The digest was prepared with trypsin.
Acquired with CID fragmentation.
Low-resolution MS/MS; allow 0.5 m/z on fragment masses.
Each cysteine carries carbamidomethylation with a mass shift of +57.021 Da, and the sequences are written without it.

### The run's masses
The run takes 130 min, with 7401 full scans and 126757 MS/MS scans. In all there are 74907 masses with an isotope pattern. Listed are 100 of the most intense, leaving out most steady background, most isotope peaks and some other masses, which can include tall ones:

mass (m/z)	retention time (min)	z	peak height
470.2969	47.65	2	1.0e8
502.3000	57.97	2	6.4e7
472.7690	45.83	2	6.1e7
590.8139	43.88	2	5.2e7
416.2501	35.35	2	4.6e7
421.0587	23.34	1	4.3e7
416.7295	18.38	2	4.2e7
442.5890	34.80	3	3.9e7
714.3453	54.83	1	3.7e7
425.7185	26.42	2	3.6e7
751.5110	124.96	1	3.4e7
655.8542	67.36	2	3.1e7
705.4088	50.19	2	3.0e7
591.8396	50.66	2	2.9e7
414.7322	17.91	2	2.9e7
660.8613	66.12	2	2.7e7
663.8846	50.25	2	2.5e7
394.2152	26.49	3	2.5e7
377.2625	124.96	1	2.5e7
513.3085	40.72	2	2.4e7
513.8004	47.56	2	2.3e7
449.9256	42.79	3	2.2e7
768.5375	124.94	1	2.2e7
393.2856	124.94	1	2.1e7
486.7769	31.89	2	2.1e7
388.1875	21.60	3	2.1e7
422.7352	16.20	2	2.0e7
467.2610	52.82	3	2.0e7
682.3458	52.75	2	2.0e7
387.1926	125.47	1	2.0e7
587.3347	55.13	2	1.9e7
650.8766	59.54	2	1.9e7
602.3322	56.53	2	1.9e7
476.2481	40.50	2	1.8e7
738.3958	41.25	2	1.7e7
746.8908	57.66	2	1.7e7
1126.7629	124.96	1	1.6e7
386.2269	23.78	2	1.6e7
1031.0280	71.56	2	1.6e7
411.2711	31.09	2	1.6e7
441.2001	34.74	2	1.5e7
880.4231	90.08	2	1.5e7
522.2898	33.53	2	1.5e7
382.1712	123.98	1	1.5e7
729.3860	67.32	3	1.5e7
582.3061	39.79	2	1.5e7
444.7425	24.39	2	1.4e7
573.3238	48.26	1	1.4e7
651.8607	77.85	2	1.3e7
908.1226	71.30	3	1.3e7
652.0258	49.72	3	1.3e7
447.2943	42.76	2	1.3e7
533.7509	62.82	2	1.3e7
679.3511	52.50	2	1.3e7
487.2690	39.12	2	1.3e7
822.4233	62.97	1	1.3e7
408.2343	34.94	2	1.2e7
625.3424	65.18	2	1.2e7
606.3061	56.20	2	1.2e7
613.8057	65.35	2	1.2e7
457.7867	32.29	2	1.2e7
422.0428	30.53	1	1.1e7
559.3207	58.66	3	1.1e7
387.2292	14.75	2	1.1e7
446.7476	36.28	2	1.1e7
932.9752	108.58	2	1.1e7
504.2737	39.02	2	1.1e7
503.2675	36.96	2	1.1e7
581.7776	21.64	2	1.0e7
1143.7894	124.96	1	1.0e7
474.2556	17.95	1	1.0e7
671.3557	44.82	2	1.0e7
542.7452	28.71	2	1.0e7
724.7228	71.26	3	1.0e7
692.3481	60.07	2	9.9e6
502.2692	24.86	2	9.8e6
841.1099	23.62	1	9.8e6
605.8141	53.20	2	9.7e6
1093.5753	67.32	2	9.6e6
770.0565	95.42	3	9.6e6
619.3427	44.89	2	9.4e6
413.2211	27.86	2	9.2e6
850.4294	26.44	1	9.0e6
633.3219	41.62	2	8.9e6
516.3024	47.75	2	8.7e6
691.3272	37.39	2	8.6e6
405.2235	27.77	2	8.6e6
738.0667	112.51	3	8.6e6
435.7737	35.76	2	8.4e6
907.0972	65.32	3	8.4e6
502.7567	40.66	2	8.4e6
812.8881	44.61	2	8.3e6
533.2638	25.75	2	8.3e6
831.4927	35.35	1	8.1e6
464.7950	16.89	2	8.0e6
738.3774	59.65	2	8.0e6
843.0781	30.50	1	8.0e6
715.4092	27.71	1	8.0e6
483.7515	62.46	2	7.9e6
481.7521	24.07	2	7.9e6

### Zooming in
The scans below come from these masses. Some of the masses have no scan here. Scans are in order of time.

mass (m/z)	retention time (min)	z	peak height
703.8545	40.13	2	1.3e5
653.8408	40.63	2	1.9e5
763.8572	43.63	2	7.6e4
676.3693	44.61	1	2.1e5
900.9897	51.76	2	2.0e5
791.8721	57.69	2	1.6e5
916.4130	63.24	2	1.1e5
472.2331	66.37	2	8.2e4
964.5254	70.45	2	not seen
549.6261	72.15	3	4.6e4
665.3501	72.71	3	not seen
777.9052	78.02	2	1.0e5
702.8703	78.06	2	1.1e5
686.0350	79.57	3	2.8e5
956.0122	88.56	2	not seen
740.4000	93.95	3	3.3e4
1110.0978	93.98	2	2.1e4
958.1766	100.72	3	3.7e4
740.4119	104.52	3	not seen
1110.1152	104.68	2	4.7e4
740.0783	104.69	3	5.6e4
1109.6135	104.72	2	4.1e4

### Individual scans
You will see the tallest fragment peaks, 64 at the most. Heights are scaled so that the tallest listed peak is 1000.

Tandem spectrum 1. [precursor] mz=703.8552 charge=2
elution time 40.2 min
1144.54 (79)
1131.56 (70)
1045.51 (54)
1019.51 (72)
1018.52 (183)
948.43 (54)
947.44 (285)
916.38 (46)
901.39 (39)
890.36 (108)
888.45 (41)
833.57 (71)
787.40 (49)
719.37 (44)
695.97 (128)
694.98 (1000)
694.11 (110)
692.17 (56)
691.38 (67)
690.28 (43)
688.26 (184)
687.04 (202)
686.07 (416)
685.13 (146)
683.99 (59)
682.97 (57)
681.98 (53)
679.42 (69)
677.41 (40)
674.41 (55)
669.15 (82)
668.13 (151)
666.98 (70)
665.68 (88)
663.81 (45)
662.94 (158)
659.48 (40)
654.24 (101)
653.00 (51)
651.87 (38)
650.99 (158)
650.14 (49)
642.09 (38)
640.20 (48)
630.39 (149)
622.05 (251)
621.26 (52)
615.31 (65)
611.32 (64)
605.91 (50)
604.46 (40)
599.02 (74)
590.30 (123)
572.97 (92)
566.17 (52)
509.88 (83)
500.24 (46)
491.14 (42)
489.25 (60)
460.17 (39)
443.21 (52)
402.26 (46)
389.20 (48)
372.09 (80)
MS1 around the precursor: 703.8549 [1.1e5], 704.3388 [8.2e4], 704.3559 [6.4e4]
Peak assignments: 402.26: y4, 590.30: y6 +TS, 890.36: y9 +GQD, 947.44: y10 +G, 1018.52: y11 +A, 509.88: y11++, 1131.56: y12 +I, 389.20: b3 +QFI, 460.17: b4 +A, 372.09: b3-NH3, 443.21: b4-NH3, 500.24: b5-NH3, 901.39: b9-NH3, 1045.51: b11-NH3, 694.98: precursor-H2O++, 948.43: y10 isotope, 1019.51: y11 isotope
Best hit: QFIAGGQDTSGLGR
Chance of being right: 0.99

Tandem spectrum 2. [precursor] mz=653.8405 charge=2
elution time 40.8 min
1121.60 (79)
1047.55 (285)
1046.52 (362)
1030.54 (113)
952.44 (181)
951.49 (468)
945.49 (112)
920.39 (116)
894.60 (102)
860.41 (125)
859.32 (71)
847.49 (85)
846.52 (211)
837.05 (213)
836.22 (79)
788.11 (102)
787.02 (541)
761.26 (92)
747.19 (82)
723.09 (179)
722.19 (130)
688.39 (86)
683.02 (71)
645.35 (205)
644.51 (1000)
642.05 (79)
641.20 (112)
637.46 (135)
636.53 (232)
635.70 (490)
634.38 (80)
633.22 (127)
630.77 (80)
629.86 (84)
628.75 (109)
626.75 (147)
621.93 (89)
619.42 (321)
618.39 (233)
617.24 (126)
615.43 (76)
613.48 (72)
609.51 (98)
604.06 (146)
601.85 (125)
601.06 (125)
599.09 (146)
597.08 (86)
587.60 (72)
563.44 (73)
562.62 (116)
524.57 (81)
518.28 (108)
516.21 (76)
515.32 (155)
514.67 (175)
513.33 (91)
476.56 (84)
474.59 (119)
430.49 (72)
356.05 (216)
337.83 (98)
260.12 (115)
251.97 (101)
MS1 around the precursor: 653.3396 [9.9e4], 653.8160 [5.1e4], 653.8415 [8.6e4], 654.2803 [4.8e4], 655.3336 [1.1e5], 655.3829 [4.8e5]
Peak assignments: 518.28: y4, 617.24: y5 +V, 846.52: y7 +TQ, 945.49: y8 +V, 1046.52: y9 +T, 604.06: y10++ +C, 260.12: b2 or y2, 644.51: precursor-H2O++, 847.49: y7 isotope, 1047.55: y9 isotope
Best hit: VCTVTQVEELK with an M+1 precursor
Chance of being right: 0.99

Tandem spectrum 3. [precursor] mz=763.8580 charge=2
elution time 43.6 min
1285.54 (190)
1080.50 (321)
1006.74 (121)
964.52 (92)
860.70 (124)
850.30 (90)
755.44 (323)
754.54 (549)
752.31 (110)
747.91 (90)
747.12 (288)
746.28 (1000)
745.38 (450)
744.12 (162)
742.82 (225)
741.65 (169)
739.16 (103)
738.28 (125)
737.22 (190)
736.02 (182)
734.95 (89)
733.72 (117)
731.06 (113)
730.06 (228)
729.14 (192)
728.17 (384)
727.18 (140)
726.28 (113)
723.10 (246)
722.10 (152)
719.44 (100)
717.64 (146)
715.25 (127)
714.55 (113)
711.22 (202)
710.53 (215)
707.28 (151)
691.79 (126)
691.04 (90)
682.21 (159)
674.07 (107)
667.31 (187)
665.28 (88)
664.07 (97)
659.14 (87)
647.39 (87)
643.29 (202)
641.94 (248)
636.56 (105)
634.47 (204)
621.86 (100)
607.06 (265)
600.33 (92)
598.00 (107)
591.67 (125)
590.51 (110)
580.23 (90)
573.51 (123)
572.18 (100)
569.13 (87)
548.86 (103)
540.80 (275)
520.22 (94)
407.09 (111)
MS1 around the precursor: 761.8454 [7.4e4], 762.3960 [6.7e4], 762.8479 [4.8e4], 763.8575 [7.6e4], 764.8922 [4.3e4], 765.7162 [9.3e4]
Peak assignments: 407.09: y3 +MTR, 520.22: y4 +I, 667.31: y5 +F, 1285.54: y10, 643.29: y10++, 707.28: y11++ +Q, 745.38: b6, 754.54: precursor-H2O++
Best hit: IQQQCSDFIMTR
Chance of being right: 0.98

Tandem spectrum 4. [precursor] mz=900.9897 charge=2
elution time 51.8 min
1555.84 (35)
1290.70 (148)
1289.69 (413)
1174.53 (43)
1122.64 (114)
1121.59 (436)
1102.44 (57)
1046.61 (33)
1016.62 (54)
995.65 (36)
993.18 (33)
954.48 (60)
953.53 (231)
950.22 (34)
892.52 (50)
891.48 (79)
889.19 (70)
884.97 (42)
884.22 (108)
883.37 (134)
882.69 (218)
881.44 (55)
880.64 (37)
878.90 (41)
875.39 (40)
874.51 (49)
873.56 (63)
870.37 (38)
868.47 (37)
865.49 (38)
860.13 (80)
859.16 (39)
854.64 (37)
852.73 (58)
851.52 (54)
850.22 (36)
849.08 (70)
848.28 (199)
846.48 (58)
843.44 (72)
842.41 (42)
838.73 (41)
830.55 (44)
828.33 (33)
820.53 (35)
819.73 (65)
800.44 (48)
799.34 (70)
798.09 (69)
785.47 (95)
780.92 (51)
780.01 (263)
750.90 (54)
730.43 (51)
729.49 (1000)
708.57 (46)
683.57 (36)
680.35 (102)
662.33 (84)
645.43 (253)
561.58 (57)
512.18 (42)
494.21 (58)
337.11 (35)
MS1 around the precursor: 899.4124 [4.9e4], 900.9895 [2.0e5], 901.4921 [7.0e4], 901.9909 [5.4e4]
Peak assignments: 785.47: y7, 953.53: y9 +PA, 1121.59: y11 +PA, 1289.69: y13 +PA, 645.43: y13++, 729.49: y15++ +PA, 780.01: y16++ +T, 512.18: b5, 680.35: b7 +PA, 848.28: b9 +PA, 1016.62: b11 +PA, 1555.84: b16, 1174.53: y12-H2O, 494.21: b5-H2O, 662.33: b7-H2O, 830.55: b9-H2O, 849.08: b9 isotope, 954.48: y9 isotope, 1122.64: y11 isotope, 1290.70: y13 isotope
Best hit: EITPAPAPAPAPEVVDVK
Chance of being right: 0.90

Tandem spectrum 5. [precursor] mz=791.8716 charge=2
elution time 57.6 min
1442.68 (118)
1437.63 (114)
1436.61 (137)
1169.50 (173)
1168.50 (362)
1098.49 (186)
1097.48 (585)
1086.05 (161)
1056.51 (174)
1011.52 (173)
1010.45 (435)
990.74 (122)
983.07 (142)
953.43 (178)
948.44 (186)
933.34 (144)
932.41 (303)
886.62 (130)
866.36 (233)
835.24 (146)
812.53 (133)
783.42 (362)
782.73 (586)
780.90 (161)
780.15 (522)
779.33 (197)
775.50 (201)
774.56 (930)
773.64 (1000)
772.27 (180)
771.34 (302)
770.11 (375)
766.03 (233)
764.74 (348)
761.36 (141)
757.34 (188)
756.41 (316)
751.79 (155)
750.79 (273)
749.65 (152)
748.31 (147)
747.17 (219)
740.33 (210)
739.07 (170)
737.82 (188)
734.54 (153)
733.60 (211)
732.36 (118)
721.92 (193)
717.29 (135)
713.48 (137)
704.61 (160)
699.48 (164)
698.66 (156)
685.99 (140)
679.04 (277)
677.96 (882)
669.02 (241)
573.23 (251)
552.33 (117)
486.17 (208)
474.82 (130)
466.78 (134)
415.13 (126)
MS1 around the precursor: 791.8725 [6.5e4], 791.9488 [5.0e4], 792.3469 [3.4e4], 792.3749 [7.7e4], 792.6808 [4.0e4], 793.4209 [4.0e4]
Peak assignments: 552.33: y4, 866.36: y7 +ANE, 953.43: y8 +S, 1010.45: y9 +G, 1097.48: y10 +S, 1168.50: y11 +A, 677.96: y12++ +W, 415.13: b3 +DIW, 486.17: b4 +A, 573.23: b5 +S, 717.29: b7 +GS, 1436.61: b13, 782.73: precursor-H2O++, 1011.52: y9 isotope, 1098.49: y10 isotope, 1169.50: y11 isotope, 1437.63: b13 isotope
Best hit: DIWASGSANEEYLK
Chance of being right: 0.99

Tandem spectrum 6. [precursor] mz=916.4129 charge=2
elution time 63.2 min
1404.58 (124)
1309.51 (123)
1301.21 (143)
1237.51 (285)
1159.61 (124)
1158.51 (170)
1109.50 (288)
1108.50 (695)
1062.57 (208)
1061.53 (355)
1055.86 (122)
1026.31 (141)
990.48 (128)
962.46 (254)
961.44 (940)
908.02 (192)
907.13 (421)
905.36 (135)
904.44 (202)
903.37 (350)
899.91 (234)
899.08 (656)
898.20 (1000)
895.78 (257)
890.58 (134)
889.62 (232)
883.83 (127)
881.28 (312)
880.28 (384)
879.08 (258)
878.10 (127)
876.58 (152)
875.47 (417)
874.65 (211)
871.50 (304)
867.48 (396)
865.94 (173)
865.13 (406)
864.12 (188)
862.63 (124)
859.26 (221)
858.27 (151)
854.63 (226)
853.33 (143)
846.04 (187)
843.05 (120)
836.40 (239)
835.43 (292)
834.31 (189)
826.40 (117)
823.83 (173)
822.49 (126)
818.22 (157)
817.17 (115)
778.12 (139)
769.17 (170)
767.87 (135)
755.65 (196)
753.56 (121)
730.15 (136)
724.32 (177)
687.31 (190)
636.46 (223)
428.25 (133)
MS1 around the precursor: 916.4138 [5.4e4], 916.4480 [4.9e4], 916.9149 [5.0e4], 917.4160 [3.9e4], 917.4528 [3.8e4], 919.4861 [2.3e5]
Peak assignments: 428.25: y4, 961.44: y8, 1108.50: y9 +F, 1237.51: y10 +E, 822.49: y14++, 724.32: b7, 871.50: b8 +F, 1404.58: b12, 687.31: y6-NH3, 853.33: b8-H2O, 907.13: precursor-H2O++, 962.46: y8 isotope, 1109.50: y9 isotope
Best hit: TSFSTAEFPCFEPSPK
Chance of being right: 0.90

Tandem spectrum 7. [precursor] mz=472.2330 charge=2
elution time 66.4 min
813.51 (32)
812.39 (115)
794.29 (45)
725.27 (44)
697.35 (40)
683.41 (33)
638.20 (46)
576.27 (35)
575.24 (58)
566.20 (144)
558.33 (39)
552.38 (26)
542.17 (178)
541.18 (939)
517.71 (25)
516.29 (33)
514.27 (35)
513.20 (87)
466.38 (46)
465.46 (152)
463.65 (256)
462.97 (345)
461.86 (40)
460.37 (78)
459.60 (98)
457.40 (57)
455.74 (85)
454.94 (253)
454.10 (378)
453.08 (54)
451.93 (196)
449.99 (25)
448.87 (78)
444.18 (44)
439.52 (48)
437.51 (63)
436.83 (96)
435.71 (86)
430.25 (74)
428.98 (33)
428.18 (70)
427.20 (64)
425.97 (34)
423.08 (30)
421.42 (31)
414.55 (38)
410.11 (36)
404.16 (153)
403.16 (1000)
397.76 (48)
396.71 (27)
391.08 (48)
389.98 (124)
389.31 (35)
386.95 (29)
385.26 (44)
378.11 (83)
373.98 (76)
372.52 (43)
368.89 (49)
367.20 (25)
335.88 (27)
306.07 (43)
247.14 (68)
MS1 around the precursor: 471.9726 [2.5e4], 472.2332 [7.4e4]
Peak assignments: 306.07: y3 +SSI, 403.16: y4 +P, 566.20: y5 +Y, 247.14: b2 +VF, 378.11: b3 +M, 541.18: b4 +Y, 638.20: b5 +P, 725.27: b6 +S, 812.39: b7 +S, 794.29: b7-H2O, 513.20: a4, 462.97: precursor-H2O++, 404.16: y4 isotope, 542.17: b4 isotope, 813.51: b7 isotope
Best hit: VFMYPSSI
Chance of being right: 0.99

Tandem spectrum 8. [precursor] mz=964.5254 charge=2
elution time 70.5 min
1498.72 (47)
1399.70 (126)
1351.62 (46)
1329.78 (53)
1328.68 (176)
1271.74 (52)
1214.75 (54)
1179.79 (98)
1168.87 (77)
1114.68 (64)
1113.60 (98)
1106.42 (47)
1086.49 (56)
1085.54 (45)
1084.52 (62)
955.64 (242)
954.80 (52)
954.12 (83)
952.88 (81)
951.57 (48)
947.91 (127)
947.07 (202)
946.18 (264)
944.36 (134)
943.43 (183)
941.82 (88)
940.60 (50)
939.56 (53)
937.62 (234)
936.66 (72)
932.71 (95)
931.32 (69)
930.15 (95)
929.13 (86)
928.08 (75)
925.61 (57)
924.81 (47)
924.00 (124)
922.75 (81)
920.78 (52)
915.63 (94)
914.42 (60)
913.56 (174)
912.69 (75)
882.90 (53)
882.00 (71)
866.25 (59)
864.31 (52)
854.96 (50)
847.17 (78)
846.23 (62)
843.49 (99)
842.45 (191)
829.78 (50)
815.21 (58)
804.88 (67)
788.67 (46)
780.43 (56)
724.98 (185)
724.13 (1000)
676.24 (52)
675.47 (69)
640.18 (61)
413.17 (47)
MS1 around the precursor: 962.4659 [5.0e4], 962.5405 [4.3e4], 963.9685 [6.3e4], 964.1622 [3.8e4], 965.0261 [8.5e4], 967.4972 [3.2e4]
Peak assignments: 842.45: y7, 943.43: y8 +T, 1113.60: y10 +GI, 1214.75: y11 +T, 1271.74: y12 +G, 1328.68: y13 +G, 1399.70: y14 +A, 1498.72: y15 +V, 1086.49: b12, 413.17: b4-NH3, 640.18: b7-NH3, 955.64: precursor-H2O++, 843.49: y7 isotope, 944.36: y8 isotope, 1114.68: y10 isotope, 1329.78: y13 isotope
Best hit: QIGMVAGGTGITPMLQVVR
Chance of being right: 0.99

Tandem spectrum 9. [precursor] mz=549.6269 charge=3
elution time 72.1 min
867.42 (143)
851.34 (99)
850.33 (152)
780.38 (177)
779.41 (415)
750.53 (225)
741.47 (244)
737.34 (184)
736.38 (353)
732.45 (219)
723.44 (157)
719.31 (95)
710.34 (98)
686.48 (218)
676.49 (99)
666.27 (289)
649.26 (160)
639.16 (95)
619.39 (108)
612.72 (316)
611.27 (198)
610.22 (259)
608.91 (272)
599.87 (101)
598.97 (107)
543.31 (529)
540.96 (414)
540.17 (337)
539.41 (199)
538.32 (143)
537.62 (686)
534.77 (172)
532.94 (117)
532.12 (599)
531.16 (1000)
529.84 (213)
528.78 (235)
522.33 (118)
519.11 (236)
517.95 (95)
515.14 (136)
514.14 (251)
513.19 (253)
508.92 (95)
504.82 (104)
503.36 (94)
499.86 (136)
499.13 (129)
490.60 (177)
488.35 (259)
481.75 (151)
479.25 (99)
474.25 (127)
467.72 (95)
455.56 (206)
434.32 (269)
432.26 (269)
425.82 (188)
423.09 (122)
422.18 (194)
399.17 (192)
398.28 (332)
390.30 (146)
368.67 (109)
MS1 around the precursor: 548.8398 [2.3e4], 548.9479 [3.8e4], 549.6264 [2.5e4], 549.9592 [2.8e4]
Peak assignments: 422.18: y3 +FQK, 649.26: y5 +NL, 736.38: y6 +S, 867.42: y7 +M, 434.32: y7++, 666.27: b7, 779.41: b8 +L, 390.30: b8++, 612.72: b12++, 686.48: b13++ +F, 750.53: b14++ +Q, 543.31: precursor-H2O+++, 737.34: y6 isotope, 780.38: b8 isotope
Best hit: APTEPGLLMSNLFQK with an M+1 precursor
Chance of being right: 0.90

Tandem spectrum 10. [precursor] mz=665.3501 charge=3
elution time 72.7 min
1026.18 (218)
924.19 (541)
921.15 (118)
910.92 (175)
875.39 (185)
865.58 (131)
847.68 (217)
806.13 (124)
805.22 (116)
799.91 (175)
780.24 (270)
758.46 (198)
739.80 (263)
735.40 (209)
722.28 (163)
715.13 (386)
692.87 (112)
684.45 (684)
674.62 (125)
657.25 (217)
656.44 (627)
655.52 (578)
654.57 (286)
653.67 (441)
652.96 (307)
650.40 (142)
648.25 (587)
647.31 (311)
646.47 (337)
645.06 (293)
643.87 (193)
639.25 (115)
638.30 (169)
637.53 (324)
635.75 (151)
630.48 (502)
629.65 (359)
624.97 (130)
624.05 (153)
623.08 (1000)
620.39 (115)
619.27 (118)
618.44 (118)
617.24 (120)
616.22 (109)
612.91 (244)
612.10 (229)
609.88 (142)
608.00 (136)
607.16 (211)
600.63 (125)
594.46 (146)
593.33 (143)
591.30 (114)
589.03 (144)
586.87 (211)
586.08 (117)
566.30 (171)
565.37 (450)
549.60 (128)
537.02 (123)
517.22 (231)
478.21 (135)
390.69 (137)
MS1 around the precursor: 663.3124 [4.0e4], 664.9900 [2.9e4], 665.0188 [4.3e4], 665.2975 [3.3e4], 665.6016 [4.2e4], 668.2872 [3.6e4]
Peak assignments: 478.21: y4, 735.40: y7 +AVS, 537.02: b12++, 629.65: b14++ +GE, 715.13: b16++ +AV, 758.46: b17++ +S, 924.19: b20++ +TMV, 593.33: b7-H2O, 656.44: b15-H2O++, 565.37: y5 or b13++
Best hit: AGLAALNLGYAGGEAVSTMVK with an M+1 precursor
Chance of being right: 0.65
Not ruled out: something else (0.35)

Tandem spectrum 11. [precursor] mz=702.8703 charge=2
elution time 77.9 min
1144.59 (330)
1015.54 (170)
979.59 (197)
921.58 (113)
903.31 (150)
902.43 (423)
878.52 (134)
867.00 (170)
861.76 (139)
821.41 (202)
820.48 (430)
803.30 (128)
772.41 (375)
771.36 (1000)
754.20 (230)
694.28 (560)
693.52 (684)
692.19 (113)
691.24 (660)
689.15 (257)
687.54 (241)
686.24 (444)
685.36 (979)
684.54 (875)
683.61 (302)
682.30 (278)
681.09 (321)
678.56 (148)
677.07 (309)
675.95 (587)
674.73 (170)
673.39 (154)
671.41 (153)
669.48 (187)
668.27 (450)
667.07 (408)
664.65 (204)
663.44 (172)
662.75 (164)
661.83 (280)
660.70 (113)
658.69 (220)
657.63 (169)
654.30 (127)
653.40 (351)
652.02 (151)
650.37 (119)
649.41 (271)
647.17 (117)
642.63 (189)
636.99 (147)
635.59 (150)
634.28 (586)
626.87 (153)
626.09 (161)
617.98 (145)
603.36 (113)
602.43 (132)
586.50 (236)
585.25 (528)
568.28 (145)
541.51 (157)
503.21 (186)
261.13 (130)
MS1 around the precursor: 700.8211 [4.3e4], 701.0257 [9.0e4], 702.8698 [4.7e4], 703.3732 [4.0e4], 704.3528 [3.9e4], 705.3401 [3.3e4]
Peak assignments: 585.25: y5, 771.36: y6 +W, 902.43: y7 +M, 1015.54: y8 +L, 1144.59: y9 +E, 503.21: b4, 634.28: b5 +M, 820.48: b6 +W, 568.28: y5-NH3, 261.13: y2 or b2, 693.52: precursor-H2O++, 772.41: y6 isotope, 821.41: b6 isotope, 903.31: y7 isotope
Best hit: FLELMWPNLNK
Chance of being right: 0.99

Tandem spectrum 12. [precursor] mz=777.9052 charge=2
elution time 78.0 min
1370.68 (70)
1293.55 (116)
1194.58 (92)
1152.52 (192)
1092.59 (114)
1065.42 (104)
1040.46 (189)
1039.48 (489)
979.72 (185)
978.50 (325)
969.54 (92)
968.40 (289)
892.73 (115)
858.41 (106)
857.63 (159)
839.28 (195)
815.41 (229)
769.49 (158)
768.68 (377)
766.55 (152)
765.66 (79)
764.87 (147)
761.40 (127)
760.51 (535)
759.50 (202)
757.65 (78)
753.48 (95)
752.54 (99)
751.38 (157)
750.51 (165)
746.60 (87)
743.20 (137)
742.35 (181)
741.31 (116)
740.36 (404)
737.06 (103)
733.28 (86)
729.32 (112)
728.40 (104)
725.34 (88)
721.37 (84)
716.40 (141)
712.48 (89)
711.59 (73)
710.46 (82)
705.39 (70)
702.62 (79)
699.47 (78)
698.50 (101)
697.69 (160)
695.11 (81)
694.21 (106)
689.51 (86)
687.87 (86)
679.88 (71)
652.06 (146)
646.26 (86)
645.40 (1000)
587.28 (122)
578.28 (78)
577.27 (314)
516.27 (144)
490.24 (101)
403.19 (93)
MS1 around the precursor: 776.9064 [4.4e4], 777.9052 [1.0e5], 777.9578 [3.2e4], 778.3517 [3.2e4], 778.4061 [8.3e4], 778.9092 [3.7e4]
Peak assignments: 490.24: y4, 577.27: y5 +S, 740.36: y6 +Y, 839.28: y7 +V, 968.40: y8 +E, 1039.48: y9 +A, 1152.52: y10 +L, 1370.68: y12 +AF, 721.37: y13++ +A, 403.19: b4, 516.27: b5 +L, 587.28: b6 +A, 716.40: b7 +E, 815.41: b8 +V, 978.50: b9 +Y, 1065.42: b10 +S, 1194.58: b11 +E, 1293.55: b12 +V, 768.68: precursor-H2O++, 578.28: y5 isotope, 741.31: y6 isotope, 969.54: y8 isotope, 1040.46: y9 isotope
Best hit: LAAFLAEVYSEVDK
Chance of being right: 0.99

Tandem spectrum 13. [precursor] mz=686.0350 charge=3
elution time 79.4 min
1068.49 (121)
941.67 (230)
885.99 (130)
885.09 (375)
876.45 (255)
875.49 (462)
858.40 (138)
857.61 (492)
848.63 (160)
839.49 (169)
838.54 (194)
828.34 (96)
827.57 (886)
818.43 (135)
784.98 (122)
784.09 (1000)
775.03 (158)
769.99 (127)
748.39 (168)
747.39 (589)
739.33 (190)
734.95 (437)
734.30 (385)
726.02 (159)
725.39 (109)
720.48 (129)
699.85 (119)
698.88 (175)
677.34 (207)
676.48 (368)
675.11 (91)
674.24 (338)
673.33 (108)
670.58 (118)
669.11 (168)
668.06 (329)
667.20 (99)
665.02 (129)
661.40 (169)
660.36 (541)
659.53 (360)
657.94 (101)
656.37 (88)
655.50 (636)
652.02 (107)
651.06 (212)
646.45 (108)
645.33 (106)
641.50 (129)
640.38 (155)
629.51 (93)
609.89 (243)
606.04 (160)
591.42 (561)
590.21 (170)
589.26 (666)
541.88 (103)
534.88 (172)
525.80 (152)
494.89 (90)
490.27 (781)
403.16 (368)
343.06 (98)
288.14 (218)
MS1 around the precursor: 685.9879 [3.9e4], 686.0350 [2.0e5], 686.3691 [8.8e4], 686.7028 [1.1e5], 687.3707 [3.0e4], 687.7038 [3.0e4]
Peak assignments: 288.14: y2 +LR, 403.16: y3 +D, 490.27: y4 +S, 589.26: y5 +V, 660.36: y6 +A, 747.39: y7 +S, 875.49: y8 +Q, 494.89: y9++ +I, 609.89: y11++ +TE, 659.53: y12++ +V, 857.61: y16++, 640.38: b6, 739.33: b7 +V, 838.54: b8 +V, 1068.49: b10 +TE, 534.88: b10++, 591.42: b11++ +I, 655.50: b12++ +Q, 698.88: b13++ +S, 734.30: b14++ +A, 784.09: b15++ +V, 827.57: b16++ +S, 885.09: b17++ +D, 941.67: b18++ +L, 525.80: b10-H2O++, 646.45: b12-H2O++, 725.39: b14-H2O++, 775.03: b15-H2O++, 818.43: b16-H2O++, 590.21: y5 isotope, 661.40: y6 isotope, 748.39: y7 isotope, 876.45: y8 isotope
Best hit: DKVPAEVVTEIQSAVSDLR
Chance of being right: 0.99

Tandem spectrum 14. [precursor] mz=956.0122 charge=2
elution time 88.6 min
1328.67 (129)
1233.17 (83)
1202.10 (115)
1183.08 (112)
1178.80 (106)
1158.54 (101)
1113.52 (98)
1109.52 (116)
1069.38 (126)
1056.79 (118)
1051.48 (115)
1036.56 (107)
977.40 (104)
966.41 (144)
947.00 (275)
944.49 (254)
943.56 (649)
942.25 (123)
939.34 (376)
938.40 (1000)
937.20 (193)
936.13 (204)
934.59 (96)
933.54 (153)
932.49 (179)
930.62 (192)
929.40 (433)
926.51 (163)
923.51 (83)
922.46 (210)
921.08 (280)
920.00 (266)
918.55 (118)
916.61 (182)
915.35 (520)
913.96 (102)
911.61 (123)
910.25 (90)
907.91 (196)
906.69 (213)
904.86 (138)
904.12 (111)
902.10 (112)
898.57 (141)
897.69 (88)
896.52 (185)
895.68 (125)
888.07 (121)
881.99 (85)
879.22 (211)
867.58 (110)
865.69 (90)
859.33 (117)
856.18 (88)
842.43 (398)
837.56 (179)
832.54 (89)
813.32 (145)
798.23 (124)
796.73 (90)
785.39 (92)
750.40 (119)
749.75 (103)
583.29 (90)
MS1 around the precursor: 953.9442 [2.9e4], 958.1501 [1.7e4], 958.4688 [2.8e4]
Relative to scan 8, the neutral mass is about 17.03 Da lighter. Recurring here: scan 8's y7, y8, y10 and y13.
Peak assignments: 842.43: y7, 943.56: y8 +T, 1056.79: y9 +I, 1113.52: y10 +G, 1328.67: y13 +GGT, 583.29: b6, 926.51: y8-NH3, 1051.48: b12-H2O, 947.00: precursor-H2O++, 944.49: y8 isotope
Best hit: (-17.03)-QIGMVAGGTGITPMLQVVR
Chance of being right: 0.90

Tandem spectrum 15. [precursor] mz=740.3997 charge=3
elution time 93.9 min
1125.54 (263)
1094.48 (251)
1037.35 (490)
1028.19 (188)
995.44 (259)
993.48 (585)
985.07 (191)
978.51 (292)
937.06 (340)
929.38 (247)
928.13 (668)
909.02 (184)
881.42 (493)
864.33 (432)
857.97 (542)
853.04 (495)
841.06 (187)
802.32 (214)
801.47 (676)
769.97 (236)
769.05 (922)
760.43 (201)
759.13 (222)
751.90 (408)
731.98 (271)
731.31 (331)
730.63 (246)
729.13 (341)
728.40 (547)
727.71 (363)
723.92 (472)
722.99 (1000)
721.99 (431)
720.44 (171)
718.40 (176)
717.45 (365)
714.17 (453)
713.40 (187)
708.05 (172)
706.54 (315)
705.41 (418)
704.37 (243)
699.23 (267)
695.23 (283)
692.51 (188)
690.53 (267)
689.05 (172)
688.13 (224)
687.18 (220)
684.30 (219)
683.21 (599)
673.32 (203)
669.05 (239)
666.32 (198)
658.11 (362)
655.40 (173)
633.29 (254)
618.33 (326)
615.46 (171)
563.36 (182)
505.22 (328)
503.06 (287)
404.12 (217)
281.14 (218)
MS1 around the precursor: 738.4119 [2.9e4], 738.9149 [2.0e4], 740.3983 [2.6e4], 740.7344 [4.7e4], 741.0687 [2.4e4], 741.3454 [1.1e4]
Peak assignments: 404.12: y4, 505.22: y5 +T, 618.33: y6 +I, 717.45: y7 +V, 864.33: y8 +F, 978.51: y9 +N, 1125.54: y10 +F, 563.36: y10++, 720.44: y14++, 769.05: y15++ +P, 853.04: y17++ +PA, 881.42: y18++ +G, 683.21: b7, 995.44: b11, 1094.48: b12 +V, 751.90: b15++ +FNF, 801.47: b16++ +V, 857.97: b17++ +I, 937.06: b19++ +TG, 993.48: b20++ +L, 1037.35: b21++ +S, 666.32: b7-NH3, 928.13: b19-H2O++, 1028.19: b21-H2O++, 684.30: b7 isotope, 718.40: y7 isotope
Best hit: MVNLGPAPGSAVFNFVITGLSK
Chance of being right: 0.99

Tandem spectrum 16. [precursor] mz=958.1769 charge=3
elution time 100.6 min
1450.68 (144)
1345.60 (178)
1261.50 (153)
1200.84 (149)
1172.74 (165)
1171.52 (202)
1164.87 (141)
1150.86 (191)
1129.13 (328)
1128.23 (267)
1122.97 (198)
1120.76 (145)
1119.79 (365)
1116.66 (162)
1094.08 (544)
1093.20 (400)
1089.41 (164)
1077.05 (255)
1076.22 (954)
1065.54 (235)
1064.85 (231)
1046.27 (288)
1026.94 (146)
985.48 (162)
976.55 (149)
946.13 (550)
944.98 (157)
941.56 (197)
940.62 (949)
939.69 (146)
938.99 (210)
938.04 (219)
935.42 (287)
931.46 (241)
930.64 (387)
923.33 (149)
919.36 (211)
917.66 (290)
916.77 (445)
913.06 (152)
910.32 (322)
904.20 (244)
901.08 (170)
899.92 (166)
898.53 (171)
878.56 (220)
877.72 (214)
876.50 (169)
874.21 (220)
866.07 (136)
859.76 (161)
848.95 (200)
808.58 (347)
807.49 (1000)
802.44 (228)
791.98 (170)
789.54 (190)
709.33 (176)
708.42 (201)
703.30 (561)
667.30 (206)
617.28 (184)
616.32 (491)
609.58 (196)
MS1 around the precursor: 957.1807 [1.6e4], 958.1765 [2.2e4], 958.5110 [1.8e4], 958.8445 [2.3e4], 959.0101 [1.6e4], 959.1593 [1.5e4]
Peak assignments: 616.32: y6, 703.30: y7 +S, 802.44: y8 +V, 1089.41: y10 +WT, 878.56: y16++, 708.42: b7, 807.49: b8 +V, 1116.66: b11 +PVL, 789.54: b8-H2O, 1076.22: b20-H2O++, 1119.79: b21-H2O++, 985.48: b18++ or b10-H2O, 617.28: y6 isotope, 808.58: b8 isotope
Best hit: VPILSVVVPVLTTDSFDWTVSSEGPAR with an M+1 precursor
Chance of being right: 0.90

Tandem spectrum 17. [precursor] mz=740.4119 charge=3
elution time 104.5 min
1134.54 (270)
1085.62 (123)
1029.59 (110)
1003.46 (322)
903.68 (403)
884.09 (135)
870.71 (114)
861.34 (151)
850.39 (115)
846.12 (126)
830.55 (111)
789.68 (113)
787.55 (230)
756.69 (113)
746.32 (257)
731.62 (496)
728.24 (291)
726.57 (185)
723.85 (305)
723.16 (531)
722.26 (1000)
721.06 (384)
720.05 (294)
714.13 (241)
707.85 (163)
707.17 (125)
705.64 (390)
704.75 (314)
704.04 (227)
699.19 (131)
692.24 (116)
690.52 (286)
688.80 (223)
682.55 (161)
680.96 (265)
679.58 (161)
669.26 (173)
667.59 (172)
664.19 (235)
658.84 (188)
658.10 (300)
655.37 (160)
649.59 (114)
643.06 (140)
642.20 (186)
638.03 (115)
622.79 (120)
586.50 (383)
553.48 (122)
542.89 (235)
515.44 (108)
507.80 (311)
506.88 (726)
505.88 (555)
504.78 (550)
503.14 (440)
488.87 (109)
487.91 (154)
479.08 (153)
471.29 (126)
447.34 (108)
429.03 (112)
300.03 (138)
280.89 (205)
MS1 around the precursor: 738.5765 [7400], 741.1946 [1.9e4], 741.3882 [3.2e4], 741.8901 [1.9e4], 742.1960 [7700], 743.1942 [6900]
Peak assignments: 787.55: y7, 542.89: y10++ +PTV, 586.50: y11++ +S, 679.58: y13++ +SV, 789.68: y15++ +GY, 846.12: y16++ +L, 903.68: y17++ +D, 300.03: b3 +DAL, 861.34: b8, 1134.54: b11 +SVS, 830.55: b16++, 515.44: b10-H2O++
Best hit: DALLDLGYSVSPTVLDLLVSK with an M+1 precursor
Chance of being right: 0.75
Not ruled out: something else (0.25)

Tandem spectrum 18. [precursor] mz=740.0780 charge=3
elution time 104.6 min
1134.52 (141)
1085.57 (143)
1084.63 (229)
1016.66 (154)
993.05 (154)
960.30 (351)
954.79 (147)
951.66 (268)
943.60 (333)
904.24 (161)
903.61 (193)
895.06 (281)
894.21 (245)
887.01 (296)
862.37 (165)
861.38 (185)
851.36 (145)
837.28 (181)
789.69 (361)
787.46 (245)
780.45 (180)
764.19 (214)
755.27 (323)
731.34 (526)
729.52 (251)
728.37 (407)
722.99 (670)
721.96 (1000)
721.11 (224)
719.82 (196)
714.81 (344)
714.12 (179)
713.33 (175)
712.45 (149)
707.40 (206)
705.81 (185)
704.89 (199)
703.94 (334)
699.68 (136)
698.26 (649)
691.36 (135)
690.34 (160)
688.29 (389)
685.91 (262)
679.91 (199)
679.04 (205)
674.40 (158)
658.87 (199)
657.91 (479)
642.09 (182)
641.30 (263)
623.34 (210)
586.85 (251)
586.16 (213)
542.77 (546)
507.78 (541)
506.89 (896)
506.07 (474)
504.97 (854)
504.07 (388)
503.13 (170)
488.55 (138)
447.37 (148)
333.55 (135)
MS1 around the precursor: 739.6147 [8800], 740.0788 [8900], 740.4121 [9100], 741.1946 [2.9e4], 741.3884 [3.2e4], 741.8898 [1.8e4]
Peak assignments: 674.40: y6, 787.46: y7 +L, 1084.63: y10 +PTV, 542.77: y10++, 586.85: y11++ +S, 789.69: y15++, 903.61: y17++ +DL, 960.30: y18++ +L, 1016.66: y19++ +L, 641.30: b6, 698.26: b7 +G, 861.38: b8 +Y, 1134.52: b11 +SVS, 887.01: b17++, 943.60: b18++ +L, 993.05: b19++ +V, 623.34: b6-H2O, 657.91: b13-H2O++, 1085.57: y10 isotope
Best hit: DALLDLGYSVSPTVLDLLVSK
Chance of being right: 0.99

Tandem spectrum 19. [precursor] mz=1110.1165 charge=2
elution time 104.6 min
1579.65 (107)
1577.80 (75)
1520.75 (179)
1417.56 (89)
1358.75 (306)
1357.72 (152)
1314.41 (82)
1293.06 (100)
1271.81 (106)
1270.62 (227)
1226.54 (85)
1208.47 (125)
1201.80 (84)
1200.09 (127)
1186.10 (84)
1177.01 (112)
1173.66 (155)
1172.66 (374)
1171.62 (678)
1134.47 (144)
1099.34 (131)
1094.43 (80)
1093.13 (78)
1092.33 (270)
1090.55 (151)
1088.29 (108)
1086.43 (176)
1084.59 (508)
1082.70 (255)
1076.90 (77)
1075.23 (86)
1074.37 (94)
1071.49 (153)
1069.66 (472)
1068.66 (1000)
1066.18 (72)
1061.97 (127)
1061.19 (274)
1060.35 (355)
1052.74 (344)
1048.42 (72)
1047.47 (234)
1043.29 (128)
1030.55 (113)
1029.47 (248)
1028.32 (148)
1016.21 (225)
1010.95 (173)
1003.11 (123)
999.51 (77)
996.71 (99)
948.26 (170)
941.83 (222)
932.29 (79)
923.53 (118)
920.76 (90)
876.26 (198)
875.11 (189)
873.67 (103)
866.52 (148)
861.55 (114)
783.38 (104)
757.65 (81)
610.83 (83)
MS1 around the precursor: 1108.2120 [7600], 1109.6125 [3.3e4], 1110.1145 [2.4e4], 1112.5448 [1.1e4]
Peak assignments: 1084.59: y10, 1171.62: y11 +S, 1270.62: y12 +V, 1357.72: y13 +S, 1520.75: y14 +Y, 1577.80: y15 +G, 948.26: b9, 1047.47: b10 +V, 1134.47: b11 +S, 1029.47: b10-H2O, 1030.55: b10-H2O isotope, 1048.42: b10 isotope, 1172.66: y11 isotope, 1271.81: y12 isotope
Best hit: DALLDLGYSVSPTVLDLLVSK with an M+1 precursor
Chance of being right: 0.90

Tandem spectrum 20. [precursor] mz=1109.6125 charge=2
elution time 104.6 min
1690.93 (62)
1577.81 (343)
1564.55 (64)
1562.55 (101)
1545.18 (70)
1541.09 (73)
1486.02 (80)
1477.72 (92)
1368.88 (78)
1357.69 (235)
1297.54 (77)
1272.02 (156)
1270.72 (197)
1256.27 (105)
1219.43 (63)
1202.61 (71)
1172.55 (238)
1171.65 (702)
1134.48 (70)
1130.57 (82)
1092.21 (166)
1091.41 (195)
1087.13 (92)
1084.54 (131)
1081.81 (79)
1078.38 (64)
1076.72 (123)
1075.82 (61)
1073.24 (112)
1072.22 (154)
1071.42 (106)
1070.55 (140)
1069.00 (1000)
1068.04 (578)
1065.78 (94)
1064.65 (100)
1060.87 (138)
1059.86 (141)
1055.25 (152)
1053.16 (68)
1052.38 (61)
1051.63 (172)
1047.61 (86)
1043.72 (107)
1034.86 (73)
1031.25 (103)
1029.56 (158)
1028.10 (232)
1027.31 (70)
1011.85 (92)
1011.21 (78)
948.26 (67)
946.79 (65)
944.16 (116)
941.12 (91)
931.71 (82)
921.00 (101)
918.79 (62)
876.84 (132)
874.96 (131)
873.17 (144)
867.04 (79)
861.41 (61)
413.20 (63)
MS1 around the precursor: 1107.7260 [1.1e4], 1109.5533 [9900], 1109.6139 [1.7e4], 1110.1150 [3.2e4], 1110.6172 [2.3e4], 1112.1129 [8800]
Same neutral mass as scan 18, in a different charge state and at about the same time. Recurring here: that scan's b8, b11 and y10.
Peak assignments: 1084.54: y10, 1171.65: y11 +S, 1270.72: y12 +V, 1357.69: y13 +S, 1577.81: y15 +GY, 1690.93: y16 +L, 413.20: b4, 861.41: b8, 1047.61: b10 +SV, 1134.48: b11 +S, 1029.56: b10-H2O, 1172.55: y11 isotope
Best hit: DALLDLGYSVSPTVLDLLVSK
Chance of being right: 0.90

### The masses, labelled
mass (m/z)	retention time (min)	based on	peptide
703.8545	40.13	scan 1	QFIAGGQDTSGLGR
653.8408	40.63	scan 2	VCTVTQVEELK with an M+1 precursor
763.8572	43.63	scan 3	IQQQCSDFIMTR
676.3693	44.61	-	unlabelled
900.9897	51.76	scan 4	EITPAPAPAPAPEVVDVK
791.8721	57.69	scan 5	DIWASGSANEEYLK
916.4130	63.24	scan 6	TSFSTAEFPCFEPSPK
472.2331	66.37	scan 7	VFMYPSSI
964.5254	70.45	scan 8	QIGMVAGGTGITPMLQVVR
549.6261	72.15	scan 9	APTEPGLLMSNLFQK with an M+1 precursor
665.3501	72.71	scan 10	AGLAALNLGYAGGEAVSTMVK with an M+1 precursor (uncertain)
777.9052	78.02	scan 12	LAAFLAEVYSEVDK
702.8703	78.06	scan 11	FLELMWPNLNK
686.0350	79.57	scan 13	DKVPAEVVTEIQSAVSDLR
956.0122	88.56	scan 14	(-17.03)-QIGMVAGGTGITPMLQVVR
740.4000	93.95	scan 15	MVNLGPAPGSAVFNFVITGLSK
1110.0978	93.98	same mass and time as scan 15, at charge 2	MVNLGPAPGSAVFNFVITGLSK
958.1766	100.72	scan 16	VPILSVVVPVLTTDSFDWTVSSEGPAR with an M+1 precursor
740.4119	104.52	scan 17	DALLDLGYSVSPTVLDLLVSK with an M+1 precursor (uncertain)
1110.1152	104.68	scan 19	DALLDLGYSVSPTVLDLLVSK with an M+1 precursor
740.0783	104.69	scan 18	DALLDLGYSVSPTVLDLLVSK
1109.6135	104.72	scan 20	DALLDLGYSVSPTVLDLLVSK